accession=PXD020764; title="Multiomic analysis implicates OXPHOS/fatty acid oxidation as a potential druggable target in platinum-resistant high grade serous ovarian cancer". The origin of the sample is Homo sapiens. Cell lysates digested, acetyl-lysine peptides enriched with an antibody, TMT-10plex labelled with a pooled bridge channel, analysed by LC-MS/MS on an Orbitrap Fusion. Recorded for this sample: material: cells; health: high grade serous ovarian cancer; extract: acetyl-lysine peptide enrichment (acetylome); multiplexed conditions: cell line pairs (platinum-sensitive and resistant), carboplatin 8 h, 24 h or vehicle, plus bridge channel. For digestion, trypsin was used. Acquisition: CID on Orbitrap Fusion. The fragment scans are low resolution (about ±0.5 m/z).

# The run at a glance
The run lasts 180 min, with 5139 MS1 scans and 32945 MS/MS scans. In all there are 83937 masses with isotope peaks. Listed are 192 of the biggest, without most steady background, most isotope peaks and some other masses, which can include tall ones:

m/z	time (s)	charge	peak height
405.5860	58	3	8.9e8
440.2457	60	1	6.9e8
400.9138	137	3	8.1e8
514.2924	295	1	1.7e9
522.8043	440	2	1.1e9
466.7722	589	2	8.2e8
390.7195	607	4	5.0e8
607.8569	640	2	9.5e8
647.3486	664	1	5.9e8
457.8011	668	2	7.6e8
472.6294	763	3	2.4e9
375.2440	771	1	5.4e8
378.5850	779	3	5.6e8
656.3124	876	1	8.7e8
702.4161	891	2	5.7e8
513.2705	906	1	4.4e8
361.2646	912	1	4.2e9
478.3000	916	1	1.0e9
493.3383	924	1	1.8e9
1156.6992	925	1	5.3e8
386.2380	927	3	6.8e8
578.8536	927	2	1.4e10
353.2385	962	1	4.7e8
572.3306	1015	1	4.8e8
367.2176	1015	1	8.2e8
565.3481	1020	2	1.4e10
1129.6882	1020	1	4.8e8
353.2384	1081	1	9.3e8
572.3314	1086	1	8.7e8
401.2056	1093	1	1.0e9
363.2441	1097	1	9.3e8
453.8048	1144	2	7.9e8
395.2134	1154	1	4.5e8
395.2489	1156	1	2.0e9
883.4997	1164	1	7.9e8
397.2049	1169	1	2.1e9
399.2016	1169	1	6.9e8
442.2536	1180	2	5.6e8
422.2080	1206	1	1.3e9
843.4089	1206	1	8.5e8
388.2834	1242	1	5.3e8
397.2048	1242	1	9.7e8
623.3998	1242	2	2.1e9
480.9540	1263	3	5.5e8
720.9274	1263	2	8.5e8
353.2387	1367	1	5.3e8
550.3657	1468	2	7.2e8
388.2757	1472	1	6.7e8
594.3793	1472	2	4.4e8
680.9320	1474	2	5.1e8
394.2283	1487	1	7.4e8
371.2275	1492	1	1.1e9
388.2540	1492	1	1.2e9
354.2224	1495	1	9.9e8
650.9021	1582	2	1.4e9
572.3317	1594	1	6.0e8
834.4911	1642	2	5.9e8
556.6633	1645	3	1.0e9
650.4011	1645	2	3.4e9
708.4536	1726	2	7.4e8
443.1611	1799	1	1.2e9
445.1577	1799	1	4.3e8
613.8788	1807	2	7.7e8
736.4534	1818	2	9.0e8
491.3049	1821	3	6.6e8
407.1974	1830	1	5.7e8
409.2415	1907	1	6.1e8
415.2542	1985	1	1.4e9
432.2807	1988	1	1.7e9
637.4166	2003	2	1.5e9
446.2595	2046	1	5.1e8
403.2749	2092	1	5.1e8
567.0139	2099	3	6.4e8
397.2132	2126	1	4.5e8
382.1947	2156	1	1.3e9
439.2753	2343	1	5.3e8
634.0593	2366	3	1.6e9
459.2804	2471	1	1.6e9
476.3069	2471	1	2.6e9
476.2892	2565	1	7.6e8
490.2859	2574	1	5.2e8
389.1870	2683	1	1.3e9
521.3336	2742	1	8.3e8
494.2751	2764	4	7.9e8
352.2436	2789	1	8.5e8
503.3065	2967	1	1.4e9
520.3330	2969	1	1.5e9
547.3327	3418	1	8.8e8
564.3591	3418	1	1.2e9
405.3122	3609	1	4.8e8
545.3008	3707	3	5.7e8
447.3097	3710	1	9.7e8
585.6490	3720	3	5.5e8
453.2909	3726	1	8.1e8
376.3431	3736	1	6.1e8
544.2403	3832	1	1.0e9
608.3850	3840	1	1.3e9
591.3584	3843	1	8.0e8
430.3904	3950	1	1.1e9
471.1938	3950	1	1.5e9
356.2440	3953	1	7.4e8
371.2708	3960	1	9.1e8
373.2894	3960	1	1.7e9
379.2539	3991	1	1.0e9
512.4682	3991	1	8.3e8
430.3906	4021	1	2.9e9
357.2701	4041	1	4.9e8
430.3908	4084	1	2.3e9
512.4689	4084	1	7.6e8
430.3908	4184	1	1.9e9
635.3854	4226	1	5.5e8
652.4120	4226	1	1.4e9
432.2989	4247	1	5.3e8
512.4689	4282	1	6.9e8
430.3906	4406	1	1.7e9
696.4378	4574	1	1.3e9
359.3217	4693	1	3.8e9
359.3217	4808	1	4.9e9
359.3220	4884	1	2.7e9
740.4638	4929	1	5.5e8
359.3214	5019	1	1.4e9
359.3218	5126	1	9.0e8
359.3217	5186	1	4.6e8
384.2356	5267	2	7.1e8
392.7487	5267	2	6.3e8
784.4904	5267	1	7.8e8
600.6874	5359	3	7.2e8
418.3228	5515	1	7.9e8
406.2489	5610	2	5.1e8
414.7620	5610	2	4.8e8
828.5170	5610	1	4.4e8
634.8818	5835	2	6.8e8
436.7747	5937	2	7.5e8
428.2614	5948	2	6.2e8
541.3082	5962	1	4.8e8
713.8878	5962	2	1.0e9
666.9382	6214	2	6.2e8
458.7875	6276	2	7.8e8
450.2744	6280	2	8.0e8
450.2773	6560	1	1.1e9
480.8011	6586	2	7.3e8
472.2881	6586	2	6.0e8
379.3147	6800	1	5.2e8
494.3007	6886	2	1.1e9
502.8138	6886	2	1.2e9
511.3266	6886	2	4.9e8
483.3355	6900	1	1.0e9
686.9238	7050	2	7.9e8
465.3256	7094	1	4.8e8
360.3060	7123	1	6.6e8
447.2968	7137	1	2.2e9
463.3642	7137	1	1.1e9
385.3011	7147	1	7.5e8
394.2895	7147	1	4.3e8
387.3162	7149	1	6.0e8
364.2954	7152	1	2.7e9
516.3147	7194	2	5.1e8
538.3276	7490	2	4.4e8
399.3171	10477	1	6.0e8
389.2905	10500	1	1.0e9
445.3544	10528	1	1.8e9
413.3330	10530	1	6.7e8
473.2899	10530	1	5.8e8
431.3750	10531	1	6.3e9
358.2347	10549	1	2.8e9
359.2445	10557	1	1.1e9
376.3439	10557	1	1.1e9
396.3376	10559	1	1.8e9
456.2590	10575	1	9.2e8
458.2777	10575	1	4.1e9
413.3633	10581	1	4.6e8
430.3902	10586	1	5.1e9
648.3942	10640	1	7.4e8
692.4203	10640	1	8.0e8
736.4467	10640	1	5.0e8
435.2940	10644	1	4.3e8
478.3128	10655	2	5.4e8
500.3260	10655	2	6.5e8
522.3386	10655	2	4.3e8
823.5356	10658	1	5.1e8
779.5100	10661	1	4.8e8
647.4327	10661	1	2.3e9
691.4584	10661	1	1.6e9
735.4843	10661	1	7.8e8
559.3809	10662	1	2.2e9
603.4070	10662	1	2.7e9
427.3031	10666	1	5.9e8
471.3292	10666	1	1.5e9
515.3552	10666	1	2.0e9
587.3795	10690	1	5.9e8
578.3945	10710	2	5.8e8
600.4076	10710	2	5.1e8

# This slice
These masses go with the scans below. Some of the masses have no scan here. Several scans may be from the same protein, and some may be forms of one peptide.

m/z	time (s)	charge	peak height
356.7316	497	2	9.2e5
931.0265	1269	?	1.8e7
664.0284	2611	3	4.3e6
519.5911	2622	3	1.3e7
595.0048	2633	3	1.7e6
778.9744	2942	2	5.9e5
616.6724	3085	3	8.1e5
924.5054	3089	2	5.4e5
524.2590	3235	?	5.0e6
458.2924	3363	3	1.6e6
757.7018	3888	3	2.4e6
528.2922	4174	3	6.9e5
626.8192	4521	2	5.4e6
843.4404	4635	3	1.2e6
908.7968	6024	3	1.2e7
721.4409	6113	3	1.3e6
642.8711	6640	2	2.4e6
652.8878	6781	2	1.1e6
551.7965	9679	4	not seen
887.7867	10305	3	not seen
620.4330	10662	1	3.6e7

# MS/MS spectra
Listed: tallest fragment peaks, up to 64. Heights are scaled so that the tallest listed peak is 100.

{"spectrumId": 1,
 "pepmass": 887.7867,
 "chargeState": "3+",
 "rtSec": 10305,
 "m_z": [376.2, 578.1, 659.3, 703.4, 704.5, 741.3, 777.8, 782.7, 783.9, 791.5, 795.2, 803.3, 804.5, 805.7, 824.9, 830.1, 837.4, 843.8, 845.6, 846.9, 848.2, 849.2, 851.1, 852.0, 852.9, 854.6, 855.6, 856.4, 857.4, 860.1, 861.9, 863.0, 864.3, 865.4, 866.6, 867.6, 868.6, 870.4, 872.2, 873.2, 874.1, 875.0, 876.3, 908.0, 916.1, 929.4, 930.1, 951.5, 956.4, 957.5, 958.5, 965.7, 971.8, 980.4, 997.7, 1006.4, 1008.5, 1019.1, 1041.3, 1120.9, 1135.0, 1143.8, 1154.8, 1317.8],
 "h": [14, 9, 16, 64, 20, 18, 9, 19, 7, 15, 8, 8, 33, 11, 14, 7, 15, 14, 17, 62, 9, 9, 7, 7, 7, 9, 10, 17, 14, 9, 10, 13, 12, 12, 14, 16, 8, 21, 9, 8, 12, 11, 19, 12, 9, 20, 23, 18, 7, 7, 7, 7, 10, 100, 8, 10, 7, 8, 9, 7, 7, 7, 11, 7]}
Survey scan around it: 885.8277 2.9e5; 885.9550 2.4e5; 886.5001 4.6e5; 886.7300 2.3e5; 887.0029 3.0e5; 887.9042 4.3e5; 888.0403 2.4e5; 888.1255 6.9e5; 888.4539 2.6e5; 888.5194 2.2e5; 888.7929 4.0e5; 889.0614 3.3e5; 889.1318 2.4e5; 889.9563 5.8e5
Match: (tmt)-DWSFYLLYYTEFTPTEK(tmt) [90%]
Protein: Beta-2-microglobulin (B2M, P61769)
Labelled peaks:
376.2	y(1)
659.3	b(8)²⁺
703.4	y(4)
704.5	y(4)+i
741.3	b(9)²⁺
791.5	b(10)²⁺
804.5	y(5)
805.7	y(5)+i
846.9	b(11)-H2O²⁺
856.4	b(11)²⁺
867.6	y(12)²⁺
929.4	b(12)²⁺
951.5	y(6)
980.4	b(13)²⁺
1041.3	b(6)
1143.8	b(16)²⁺
1154.8	b(7)
1317.8	b(8)

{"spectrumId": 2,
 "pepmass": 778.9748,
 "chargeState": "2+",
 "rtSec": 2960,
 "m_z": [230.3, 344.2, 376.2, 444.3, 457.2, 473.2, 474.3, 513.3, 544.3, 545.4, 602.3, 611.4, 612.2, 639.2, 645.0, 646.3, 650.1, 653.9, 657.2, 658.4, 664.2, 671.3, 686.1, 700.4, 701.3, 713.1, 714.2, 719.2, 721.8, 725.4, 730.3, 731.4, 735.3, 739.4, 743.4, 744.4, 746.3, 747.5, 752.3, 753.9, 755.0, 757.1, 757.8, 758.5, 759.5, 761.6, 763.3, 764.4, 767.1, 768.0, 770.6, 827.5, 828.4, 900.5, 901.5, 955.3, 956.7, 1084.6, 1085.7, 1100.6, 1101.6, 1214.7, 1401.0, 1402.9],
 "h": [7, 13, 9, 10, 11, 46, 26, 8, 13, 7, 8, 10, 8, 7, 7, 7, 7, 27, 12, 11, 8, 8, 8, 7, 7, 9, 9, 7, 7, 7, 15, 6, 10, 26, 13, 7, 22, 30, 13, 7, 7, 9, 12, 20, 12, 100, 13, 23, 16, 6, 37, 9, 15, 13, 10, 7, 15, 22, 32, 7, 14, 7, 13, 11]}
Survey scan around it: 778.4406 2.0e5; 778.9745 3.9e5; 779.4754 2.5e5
Match: (tmt)-NISIK(ac)QEPK(tmt) [99%]
Protein: Integrator complex subunit 12 (INTS12, Q96CB8)
Labelled peaks:
344.2	b(1)
376.2	y(1)
457.2	b(2)
473.2	y(2)
544.3	b(3)
602.3	y(3)
639.2	b(4)-H2O
657.2	b(4)
730.3	y(4)
731.4	y(4)+i
827.5	b(5)
900.5	y(5)
901.5	y(5)+i
1084.6	b(7)
1100.6	y(7)

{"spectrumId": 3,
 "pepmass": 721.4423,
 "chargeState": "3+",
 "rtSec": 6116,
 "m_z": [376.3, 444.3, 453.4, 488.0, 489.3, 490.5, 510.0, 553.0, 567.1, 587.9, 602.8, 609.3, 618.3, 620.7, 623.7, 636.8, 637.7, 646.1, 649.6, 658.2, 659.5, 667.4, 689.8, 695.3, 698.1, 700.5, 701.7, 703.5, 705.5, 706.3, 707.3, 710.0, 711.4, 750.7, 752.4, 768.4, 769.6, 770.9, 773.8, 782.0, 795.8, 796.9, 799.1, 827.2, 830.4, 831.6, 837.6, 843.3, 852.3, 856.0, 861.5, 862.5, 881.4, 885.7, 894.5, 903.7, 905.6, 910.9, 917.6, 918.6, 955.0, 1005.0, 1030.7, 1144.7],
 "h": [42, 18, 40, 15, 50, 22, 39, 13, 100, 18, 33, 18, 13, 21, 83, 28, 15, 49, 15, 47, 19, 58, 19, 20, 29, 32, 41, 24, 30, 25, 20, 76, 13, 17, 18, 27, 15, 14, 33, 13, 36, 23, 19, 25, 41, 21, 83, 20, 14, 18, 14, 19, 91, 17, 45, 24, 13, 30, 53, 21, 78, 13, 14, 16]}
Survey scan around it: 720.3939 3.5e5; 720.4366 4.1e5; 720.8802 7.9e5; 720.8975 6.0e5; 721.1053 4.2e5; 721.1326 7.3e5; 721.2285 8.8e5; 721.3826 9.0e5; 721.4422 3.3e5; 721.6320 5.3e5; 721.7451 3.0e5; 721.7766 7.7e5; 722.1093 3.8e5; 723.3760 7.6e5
Match: (tmt)-LPNLTHLNLSGNK(ac)LK(tmt) [99%]
Protein: Acidic leucine-rich nuclear phosphoprotein 32 family member B (ANP32B, Q92688)
Labelled peaks:
376.3	y(1)
453.4	b(6)²⁺
489.3	y(2)
490.5	y(2)+i
510.0	b(7)²⁺
567.1	b(8)²⁺
623.7	b(9)²⁺
659.5	y(3)
667.4	b(4)
695.3	b(11)²⁺
698.1	y(10)²⁺
752.4	b(12)²⁺
768.4	b(5)
769.6	b(5)+i
830.4	y(5)
831.6	y(5)+i
837.6	b(13)²⁺
862.5	y(13)²⁺
894.5	b(14)²⁺
905.6	b(6)
910.9	y(14)²⁺
917.6	y(6)
918.6	y(6)+i
1030.7	y(7)
1144.7	y(8)

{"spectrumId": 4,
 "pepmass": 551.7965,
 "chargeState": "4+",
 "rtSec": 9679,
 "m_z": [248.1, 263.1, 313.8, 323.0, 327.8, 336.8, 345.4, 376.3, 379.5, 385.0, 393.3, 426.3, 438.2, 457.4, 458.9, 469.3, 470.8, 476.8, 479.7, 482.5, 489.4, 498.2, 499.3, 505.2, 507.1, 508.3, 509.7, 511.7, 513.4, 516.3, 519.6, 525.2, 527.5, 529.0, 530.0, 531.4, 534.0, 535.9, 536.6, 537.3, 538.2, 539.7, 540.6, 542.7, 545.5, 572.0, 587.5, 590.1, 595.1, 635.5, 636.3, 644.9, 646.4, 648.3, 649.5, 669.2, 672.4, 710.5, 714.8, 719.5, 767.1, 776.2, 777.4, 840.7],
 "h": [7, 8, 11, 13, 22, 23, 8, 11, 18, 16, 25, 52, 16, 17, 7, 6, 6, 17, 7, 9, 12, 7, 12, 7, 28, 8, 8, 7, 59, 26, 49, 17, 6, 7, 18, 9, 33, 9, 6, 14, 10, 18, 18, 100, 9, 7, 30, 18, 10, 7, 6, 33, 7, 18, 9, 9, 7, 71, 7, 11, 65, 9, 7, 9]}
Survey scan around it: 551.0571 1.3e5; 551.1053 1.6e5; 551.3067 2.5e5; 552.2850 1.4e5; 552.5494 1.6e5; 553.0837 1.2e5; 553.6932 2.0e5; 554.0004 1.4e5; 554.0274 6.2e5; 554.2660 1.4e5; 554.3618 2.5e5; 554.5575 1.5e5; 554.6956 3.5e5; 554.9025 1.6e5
Match: (tmt)-AHSFLMDFIHQVGLFGR [99%]
Protein: Nuclear pore complex protein Nup133 (NUP133, Q8WUM0)
Labelled peaks:
263.1	b(3)²⁺
336.8	b(4)²⁺
393.3	b(5)²⁺
438.2	b(2)
457.4	y(8)²⁺
458.9	b(6)²⁺
516.3	b(7)²⁺
519.6	b(11)³⁺
525.2	b(3)
587.5	y(10)²⁺
644.9	y(11)²⁺
646.4	b(9)²⁺
648.3	y(6)
672.4	b(4)
710.5	y(12)²⁺
714.8	b(10)²⁺
767.1	y(13)²⁺
776.2	y(7)
840.7	y(14)²⁺

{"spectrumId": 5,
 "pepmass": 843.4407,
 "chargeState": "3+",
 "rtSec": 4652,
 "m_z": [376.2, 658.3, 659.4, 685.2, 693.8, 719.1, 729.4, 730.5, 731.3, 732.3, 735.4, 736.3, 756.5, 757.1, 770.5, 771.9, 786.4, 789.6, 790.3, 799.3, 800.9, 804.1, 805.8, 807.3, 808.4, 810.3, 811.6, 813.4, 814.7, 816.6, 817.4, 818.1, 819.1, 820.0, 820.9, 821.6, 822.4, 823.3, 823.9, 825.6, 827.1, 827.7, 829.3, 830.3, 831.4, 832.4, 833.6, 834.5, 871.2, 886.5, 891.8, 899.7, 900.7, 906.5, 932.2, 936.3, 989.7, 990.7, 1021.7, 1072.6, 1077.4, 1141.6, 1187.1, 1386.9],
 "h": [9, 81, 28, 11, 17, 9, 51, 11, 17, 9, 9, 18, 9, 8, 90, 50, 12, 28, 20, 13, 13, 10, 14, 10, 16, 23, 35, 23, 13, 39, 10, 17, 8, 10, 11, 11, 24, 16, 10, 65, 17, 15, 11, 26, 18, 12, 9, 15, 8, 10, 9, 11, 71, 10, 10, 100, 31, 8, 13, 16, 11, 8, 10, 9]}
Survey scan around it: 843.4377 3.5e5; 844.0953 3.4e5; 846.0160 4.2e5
Match: (tmt)-C(cam)PEDVELC(cam)HK(ac)FIAPGQK(tmt) [99%]
Protein: Asparaginyl-tRNA synthetase (NARS2, Q96I59)
Labelled peaks:
376.2	y(1)
658.3	y(4)
659.4	y(4)+i
685.2	b(9)²⁺
729.4	y(5)
730.5	y(5)+i
731.3	b(4)
732.3	b(4)+i
770.5	b(10)²⁺
830.3	b(5)
831.4	b(5)+i
899.7	y(13)²⁺
900.7	b(12)²⁺
936.3	b(13)²⁺
989.7	y(7)
990.7	y(7)+i
1021.7	y(15)²⁺
1072.6	b(7)

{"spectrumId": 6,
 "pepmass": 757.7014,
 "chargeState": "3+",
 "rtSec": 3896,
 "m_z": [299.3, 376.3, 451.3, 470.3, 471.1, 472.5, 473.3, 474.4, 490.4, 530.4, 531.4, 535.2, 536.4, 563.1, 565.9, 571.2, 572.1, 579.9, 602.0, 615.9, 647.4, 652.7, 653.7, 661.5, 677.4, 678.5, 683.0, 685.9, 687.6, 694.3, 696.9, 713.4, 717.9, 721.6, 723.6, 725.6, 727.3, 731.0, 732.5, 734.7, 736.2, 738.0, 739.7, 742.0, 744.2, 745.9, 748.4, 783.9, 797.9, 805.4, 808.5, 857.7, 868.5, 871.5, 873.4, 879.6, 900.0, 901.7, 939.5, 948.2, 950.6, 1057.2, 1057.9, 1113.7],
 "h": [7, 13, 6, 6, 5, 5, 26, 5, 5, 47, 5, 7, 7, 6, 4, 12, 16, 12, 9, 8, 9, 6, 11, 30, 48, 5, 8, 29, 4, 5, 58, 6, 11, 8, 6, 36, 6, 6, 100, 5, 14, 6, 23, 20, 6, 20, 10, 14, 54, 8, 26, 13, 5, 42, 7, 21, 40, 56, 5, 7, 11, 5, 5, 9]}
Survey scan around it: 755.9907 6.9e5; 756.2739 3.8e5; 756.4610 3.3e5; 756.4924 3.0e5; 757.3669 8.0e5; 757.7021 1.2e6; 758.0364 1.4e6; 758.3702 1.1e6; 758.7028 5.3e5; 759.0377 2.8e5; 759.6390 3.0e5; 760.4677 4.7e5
Match: (tmt)-PYC(cam)NHPC(cam)YAAMFGPK(tmt) [99%]
Protein: Cysteine-rich protein 1 (CRIP1, P50238)
Labelled peaks:
299.3	a(1)
376.3	y(1)
451.3	b(5)²⁺
473.3	y(2)
474.4	y(2)+i
490.4	b(2)
530.4	y(3)
531.4	y(3)+i
579.9	b(7)²⁺
661.5	b(8)²⁺
677.4	y(4)
678.5	y(4)+i
685.9	y(10)²⁺
696.9	b(9)²⁺
732.5	b(10)²⁺
797.9	b(11)²⁺
808.5	y(5)
871.5	b(12)²⁺
873.4	a(5)
879.6	y(6)
900.0	b(13)²⁺
950.6	y(7)
1113.7	y(8)

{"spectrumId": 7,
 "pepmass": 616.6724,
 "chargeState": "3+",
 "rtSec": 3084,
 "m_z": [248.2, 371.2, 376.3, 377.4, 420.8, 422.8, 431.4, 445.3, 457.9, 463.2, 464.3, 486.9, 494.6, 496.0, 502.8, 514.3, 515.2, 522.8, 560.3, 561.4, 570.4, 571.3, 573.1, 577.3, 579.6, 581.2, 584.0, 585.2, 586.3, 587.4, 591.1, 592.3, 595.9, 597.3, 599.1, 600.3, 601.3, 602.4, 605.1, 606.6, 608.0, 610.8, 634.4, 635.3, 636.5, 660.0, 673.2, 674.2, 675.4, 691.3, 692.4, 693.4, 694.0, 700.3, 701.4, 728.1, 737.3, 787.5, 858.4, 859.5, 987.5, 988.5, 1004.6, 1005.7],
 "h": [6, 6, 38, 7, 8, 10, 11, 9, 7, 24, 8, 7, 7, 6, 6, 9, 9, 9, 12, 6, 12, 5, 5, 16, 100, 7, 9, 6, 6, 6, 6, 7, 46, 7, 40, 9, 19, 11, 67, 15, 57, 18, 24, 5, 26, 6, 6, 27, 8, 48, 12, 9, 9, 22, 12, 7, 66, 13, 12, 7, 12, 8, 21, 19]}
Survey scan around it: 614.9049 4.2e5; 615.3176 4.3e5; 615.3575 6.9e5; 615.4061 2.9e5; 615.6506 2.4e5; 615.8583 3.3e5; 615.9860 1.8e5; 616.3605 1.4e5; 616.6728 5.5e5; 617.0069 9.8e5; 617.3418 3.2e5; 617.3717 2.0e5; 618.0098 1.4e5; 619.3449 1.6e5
Match: (tmt)-GNIWSAEK(ac)GGNSK(tmt) [99%]
Protein: Anillin (ANLN, Q9NQW6)
Labelled peaks:
376.3	y(1)
377.4	y(1)+i
420.8	b(6)-H2O²⁺
431.4	y(6)²⁺
445.3	y(2)-H2O
463.2	y(2)
464.3	y(2)+i
486.9	y(7)-H2O²⁺
496.0	y(7)²⁺
514.3	b(3)
560.3	y(3)-NH3
561.4	y(3)-NH3+i
570.4	b(8)-H2O²⁺
577.3	y(3)
579.6	b(8)²⁺
608.0	b(9)²⁺
610.8	parent-H2O³⁺
634.4	y(4)
635.3	y(4)+i
636.5	b(10)²⁺
691.3	y(5)
692.4	y(5)+i
700.3	b(4)
701.4	b(4)+i
737.3	b(12)²⁺
787.5	b(5)
858.4	b(6)
859.5	b(6)+i
987.5	b(7)
988.5	b(7)+i

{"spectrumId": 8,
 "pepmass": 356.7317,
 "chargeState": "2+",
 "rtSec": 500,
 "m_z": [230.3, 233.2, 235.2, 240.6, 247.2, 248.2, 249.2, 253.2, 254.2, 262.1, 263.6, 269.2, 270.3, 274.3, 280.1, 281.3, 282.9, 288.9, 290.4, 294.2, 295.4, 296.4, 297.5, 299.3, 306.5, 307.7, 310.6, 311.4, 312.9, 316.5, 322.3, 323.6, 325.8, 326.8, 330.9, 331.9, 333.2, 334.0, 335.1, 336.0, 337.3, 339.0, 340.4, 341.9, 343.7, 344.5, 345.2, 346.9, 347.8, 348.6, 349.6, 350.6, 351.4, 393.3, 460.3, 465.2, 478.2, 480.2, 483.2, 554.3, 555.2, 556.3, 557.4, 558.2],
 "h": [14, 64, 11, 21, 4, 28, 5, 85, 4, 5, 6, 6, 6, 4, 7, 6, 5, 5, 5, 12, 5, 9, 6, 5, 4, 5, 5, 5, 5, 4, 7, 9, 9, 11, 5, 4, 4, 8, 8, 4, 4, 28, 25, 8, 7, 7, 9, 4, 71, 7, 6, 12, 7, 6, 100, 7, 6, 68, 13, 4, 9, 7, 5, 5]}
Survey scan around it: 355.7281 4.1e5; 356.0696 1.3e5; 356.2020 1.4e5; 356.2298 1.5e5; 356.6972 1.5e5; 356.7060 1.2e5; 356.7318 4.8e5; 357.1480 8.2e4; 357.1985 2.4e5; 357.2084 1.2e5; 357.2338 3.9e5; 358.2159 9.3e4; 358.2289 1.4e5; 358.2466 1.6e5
Match: none found

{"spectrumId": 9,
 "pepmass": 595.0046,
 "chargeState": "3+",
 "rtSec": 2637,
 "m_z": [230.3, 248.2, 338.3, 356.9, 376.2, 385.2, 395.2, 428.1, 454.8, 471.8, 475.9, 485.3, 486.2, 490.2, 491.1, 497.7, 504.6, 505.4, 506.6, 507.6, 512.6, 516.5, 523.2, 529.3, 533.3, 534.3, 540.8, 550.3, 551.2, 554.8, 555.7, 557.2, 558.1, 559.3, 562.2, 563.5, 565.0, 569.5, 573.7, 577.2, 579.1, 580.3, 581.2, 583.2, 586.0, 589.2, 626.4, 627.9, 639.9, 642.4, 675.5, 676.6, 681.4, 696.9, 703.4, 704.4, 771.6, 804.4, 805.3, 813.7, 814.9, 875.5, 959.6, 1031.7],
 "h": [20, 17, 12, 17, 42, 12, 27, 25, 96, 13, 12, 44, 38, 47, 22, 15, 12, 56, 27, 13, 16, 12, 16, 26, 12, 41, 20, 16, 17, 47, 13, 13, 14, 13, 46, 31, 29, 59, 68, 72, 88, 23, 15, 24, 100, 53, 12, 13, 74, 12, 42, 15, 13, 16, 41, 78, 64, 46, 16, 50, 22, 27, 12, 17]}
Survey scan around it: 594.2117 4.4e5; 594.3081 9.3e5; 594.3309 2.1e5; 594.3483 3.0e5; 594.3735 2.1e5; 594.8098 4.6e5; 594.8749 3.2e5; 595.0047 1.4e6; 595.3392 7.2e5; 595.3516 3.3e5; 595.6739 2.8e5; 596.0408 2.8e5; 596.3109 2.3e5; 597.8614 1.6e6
Match: (tmt)-VAEIEHAEK(ac)EK(tmt) [99%]
Protein: T-complex protein 1 subunit beta (CCT2, P78371)
Labelled peaks:
338.3	y(3)²⁺ or y(6)³⁺
376.2	y(1)
454.8	b(6)²⁺
490.2	b(7)²⁺
505.4	y(2)
529.3	b(3)
554.8	b(8)²⁺
589.2	parent-H2O³⁺
627.9	y(8)²⁺
639.9	b(9)²⁺
642.4	b(4)
675.5	y(3)
676.6	y(3)+i
704.4	b(10)²⁺
771.6	b(5)
875.5	y(5)

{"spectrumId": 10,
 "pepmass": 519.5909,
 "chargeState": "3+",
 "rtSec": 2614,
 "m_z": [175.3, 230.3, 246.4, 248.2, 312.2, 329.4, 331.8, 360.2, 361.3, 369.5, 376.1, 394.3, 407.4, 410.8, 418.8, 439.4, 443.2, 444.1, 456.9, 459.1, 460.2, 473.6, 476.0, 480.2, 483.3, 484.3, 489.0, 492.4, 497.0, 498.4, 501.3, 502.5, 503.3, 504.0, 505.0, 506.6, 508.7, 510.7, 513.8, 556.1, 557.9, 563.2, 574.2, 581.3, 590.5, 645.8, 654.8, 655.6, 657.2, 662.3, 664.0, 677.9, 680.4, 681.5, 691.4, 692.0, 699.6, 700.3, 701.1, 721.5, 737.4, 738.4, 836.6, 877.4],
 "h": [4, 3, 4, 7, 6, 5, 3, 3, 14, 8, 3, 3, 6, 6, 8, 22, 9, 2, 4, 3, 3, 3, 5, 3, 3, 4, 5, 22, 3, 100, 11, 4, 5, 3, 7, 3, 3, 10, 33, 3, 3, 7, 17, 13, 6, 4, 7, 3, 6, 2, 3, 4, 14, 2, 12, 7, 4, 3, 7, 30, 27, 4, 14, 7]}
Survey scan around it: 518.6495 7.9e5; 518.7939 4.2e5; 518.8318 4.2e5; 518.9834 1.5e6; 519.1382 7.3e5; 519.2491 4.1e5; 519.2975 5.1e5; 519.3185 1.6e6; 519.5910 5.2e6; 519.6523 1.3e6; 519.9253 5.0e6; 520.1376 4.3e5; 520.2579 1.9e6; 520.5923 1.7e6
Match: (tmt)-SYTVGVM(ox)MMHR [55%]; else (tmt)-SYTVGVMM(ox)MHR [30%]; else (tmt)-SYTVGVMMM(ox)HR [10%]
These differ only in where the modification sits.
Protein: Serpin H1 (SERPINH1, P50454)
Labelled peaks (best match):
175.3	y(1)
312.2	y(2)
361.3	y(5)²⁺
369.5	b(5)²⁺
439.4	y(7)²⁺
443.2	y(3)
444.1	y(3)+i
480.2	b(2)
492.4	b(7)²⁺
513.8	parent-H2O³⁺
574.2	y(4)
581.3	b(3)
680.4	b(4)
681.5	b(4)+i
721.5	y(5)
737.4	b(5)
738.4	b(5)+i
836.6	b(6)
877.4	y(7)

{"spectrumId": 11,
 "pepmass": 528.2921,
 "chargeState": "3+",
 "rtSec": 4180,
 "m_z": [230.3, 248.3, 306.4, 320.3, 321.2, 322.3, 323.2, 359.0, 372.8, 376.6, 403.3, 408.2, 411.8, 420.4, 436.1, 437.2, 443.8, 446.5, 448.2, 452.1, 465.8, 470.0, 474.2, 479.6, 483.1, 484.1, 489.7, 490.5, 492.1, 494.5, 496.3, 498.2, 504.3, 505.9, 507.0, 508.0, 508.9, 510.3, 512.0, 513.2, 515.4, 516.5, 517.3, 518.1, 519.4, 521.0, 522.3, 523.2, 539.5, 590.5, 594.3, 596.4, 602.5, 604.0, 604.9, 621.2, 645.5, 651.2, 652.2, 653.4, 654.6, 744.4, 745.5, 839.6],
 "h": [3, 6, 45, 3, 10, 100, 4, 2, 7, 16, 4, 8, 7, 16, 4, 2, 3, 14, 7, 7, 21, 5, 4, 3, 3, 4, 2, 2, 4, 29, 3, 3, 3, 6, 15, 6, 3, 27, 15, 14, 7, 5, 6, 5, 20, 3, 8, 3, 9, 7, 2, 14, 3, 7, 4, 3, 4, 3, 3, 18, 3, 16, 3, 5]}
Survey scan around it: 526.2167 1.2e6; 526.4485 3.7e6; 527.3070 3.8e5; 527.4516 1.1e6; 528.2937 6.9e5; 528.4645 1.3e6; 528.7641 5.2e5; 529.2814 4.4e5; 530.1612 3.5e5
Match: (tmt)-HMFVWGGYK(tmt) [99%]
Protein: Kelch domain-containing protein 2 (KLHDC2, Q9Y2U9)
Labelled peaks:
420.4	y(5)²⁺
465.8	b(5)²⁺
494.5	b(6)²⁺
539.5	y(2)
596.4	y(3)
653.4	y(4)
744.4	b(4)
745.5	b(4)+i

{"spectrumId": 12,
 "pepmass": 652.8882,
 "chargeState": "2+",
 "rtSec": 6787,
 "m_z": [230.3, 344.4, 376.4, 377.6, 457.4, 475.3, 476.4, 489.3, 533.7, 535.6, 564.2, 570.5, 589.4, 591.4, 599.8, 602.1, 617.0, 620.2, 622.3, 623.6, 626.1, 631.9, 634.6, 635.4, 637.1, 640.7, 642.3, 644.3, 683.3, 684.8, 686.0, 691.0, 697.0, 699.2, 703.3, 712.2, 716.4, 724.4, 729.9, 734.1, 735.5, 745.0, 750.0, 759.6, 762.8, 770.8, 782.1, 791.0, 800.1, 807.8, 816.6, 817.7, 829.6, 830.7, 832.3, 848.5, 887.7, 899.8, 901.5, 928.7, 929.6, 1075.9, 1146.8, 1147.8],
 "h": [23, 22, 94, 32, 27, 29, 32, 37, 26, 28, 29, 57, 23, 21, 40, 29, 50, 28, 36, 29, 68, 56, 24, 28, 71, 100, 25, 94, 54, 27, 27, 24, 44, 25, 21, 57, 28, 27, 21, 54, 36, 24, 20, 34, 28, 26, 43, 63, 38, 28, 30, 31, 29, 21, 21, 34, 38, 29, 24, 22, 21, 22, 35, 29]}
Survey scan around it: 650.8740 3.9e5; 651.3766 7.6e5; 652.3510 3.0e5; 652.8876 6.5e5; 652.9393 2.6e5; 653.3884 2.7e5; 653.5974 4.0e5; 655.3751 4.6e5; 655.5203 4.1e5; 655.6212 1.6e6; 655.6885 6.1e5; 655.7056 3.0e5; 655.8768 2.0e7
Match: (tmt)-NLLIFGWGR [90%]
Protein: Chromodomain-helicase-DNA-binding protein 6 (CHD6, Q8TD26)
Labelled peaks:
344.4	b(1)
457.4	b(2)
475.3	y(4)
570.5	b(3)
622.3	y(5)
644.3	parent-H2O²⁺
683.3	b(4)
735.5	y(6)
848.5	y(7)
887.7	b(6)

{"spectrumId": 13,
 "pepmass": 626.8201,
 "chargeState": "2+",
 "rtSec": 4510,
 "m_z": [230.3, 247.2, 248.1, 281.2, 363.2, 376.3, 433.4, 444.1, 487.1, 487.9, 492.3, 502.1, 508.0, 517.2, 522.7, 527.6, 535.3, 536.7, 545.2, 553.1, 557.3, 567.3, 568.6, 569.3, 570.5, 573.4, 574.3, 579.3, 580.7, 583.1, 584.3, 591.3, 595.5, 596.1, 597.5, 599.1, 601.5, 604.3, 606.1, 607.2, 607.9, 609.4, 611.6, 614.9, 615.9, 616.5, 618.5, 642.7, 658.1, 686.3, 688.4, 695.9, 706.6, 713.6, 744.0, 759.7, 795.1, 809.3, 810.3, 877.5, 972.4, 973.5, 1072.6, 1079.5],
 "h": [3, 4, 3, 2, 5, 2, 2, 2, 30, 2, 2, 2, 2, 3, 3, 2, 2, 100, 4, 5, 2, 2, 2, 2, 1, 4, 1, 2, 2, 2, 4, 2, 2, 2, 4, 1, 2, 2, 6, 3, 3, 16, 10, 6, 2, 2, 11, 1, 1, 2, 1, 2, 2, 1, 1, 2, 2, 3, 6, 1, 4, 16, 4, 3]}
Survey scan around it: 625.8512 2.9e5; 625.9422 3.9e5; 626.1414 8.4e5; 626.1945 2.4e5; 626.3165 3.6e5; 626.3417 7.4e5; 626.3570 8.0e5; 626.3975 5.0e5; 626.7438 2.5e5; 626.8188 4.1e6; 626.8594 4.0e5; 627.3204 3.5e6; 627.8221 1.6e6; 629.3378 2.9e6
Match: unknown

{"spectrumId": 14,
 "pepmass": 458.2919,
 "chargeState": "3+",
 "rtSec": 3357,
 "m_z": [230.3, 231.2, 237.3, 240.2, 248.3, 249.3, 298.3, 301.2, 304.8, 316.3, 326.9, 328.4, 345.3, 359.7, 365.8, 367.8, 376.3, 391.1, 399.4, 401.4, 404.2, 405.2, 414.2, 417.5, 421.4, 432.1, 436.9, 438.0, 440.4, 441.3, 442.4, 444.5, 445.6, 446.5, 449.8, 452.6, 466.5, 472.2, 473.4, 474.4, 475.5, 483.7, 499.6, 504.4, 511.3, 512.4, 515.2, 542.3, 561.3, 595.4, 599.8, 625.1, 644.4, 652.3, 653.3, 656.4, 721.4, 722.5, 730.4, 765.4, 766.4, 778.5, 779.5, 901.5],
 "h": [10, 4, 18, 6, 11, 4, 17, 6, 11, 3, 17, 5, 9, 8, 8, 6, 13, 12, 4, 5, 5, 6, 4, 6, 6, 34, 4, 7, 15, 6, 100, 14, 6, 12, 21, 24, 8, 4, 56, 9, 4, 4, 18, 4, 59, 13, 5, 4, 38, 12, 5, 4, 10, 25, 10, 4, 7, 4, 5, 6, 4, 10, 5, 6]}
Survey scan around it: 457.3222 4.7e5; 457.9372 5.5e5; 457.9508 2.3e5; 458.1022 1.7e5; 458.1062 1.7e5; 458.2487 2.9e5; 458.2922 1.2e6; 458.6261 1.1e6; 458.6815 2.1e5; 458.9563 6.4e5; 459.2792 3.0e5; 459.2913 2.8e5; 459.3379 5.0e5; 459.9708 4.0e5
Match: (tmt)-APLPLGHIK(ac)R [99%]
Protein: Leukotriene A-4 hydrolase (LTA4H, P09960)
Labelled peaks:
298.3	y(4)²⁺
301.2	b(1)
326.9	y(5)²⁺
345.3	y(2)
432.1	y(7)²⁺
452.6	parent-H2O³⁺
511.3	b(3)
512.4	b(3)+i
595.4	y(4)
652.3	y(5)
653.3	y(5)+i
721.4	b(5)
722.5	b(5)+i
765.4	y(6)
778.5	b(6)
779.5	b(6)+i

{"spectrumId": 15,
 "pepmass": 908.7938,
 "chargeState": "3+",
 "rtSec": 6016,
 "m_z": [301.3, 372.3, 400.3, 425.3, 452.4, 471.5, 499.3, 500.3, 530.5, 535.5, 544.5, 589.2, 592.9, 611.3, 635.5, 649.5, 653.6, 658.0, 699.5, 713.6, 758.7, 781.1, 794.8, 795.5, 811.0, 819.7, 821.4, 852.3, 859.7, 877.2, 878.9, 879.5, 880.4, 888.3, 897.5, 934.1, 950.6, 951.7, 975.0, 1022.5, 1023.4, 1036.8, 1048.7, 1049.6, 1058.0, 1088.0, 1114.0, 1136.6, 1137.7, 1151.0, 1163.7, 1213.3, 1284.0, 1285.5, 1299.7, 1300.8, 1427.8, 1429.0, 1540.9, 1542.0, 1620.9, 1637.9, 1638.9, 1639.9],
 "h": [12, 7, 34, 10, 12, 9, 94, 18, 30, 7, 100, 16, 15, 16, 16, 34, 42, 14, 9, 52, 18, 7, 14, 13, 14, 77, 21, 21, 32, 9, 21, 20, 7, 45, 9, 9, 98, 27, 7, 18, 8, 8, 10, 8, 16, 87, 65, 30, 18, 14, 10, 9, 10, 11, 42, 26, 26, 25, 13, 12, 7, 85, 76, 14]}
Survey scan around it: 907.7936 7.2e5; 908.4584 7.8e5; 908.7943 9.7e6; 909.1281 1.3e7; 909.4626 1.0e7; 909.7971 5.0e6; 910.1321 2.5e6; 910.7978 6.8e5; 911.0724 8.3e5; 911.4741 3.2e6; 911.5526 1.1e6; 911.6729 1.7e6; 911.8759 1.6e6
Match: (tmt)-AVVPGPAEHPLQYNYTFWYSR [99%]
Protein: Eukaryotic translation initiation factor 4E type 2 (EIF4E2, O60573)
Labelled peaks:
301.3	b(1)
372.3	a(2)
400.3	b(2)
425.3	y(3)
471.5	a(3)
499.3	b(3)
500.3	b(3)+i
535.5	b(9)-H2O²⁺
544.5	b(9)²⁺
592.9	b(10)²⁺
611.3	y(4)
635.5	b(5)-H2O or y(14)³⁺
649.5	b(11)²⁺
653.6	b(5)
713.6	b(12)²⁺
758.7	y(5)
819.7	y(12)²⁺
821.4	b(7)
852.3	b(14)²⁺
859.7	y(6)
888.3	y(13)²⁺
950.6	b(8)
951.7	b(8)+i
975.0	b(16)-H2O²⁺
1022.5	y(7)
1023.4	y(7)+i
1036.8	y(16)²⁺
1048.7	b(17)-H2O²⁺
1058.0	b(17)²⁺
1114.0	y(18)²⁺
1136.6	y(8)
1137.7	y(8)+i
1151.0	b(18)²⁺
1299.7	y(9)
1300.8	y(9)+i
1427.8	y(10)
1429.0	y(10)+i
1540.9	y(11)
1542.0	y(11)+i
1620.9	y(12)-NH3
1637.9	y(12)
1638.9	y(12)+i

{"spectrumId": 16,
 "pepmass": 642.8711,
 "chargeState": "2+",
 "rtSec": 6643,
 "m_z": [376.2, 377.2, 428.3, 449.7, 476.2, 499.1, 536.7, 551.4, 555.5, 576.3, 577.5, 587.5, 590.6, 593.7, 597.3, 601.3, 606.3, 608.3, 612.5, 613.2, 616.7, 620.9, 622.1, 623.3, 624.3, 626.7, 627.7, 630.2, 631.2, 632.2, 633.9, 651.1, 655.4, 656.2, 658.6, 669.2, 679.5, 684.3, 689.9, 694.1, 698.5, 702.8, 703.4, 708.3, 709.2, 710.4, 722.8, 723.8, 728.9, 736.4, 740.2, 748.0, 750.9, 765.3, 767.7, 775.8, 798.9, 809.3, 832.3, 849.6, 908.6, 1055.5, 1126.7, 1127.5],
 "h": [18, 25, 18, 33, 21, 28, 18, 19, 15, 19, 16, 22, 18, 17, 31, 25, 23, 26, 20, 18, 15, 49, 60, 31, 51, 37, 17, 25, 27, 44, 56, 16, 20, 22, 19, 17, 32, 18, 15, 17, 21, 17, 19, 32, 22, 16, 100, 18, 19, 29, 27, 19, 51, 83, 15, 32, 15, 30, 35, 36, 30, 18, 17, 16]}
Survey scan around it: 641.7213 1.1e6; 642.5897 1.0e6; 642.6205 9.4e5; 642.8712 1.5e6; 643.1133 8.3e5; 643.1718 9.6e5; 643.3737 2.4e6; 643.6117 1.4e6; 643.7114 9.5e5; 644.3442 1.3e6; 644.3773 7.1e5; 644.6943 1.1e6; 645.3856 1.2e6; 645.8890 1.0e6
Match: (tmt)-FVFLLC(cam)TR [90%]
Protein: Chromodomain-helicase-DNA-binding protein 6 (CHD6, Q8TD26) (or a close relative)
Labelled peaks:
377.2	b(1)
476.2	b(2)
633.9	parent-H2O²⁺
736.4	b(4)
809.3	y(6)
849.6	b(5)
908.6	y(7)

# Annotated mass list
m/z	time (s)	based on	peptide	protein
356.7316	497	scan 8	unknown	-
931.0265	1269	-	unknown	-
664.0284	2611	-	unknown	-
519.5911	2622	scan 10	(tmt)-SYTVGVM(ox)MMHR (site uncertain)	SERPINH1
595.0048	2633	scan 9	(tmt)-VAEIEHAEK(ac)EK(tmt)	CCT2
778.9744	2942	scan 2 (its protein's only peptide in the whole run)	(tmt)-NISIK(ac)QEPK(tmt)	INTS12 (rests on one peptide)
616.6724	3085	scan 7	(tmt)-GNIWSAEK(ac)GGNSK(tmt)	ANLN
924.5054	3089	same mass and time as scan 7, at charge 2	(tmt)-GNIWSAEK(ac)GGNSK(tmt)	ANLN
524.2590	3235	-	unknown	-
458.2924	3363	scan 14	(tmt)-APLPLGHIK(ac)R	LTA4H
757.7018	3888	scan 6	(tmt)-PYC(cam)NHPC(cam)YAAMFGPK(tmt)	CRIP1
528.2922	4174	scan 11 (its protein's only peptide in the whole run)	(tmt)-HMFVWGGYK(tmt)	KLHDC2 (rests on one peptide)
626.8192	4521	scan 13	unknown	-
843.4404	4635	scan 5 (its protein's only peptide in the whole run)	(tmt)-C(cam)PEDVELC(cam)HK(ac)FIAPGQK(tmt)	NARS2 (rests on one peptide)
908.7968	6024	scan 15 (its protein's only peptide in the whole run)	(tmt)-AVVPGPAEHPLQYNYTFWYSR	EIF4E2 (rests on one peptide)
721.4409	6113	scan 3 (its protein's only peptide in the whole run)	(tmt)-LPNLTHLNLSGNK(ac)LK(tmt)	ANP32B (rests on one peptide)
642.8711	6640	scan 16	(tmt)-FVFLLC(cam)TR	CHD6 (or a close relative)
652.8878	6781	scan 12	(tmt)-NLLIFGWGR	CHD6
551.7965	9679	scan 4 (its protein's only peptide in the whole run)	(tmt)-AHSFLMDFIHQVGLFGR	NUP133 (rests on one peptide)
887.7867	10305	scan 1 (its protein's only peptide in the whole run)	(tmt)-DWSFYLLYYTEFTPTEK(tmt)	B2M (rests on one peptide)
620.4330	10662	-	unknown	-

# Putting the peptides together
- Scans 12 and 16: 2 peptides of Chromodomain-helicase-DNA-binding protein 6 (CHD6, Q8TD26). These scans cover residues 853-860 and 1103-1111 of its 2715 residues. 1 of the peptides could also come from a close relative.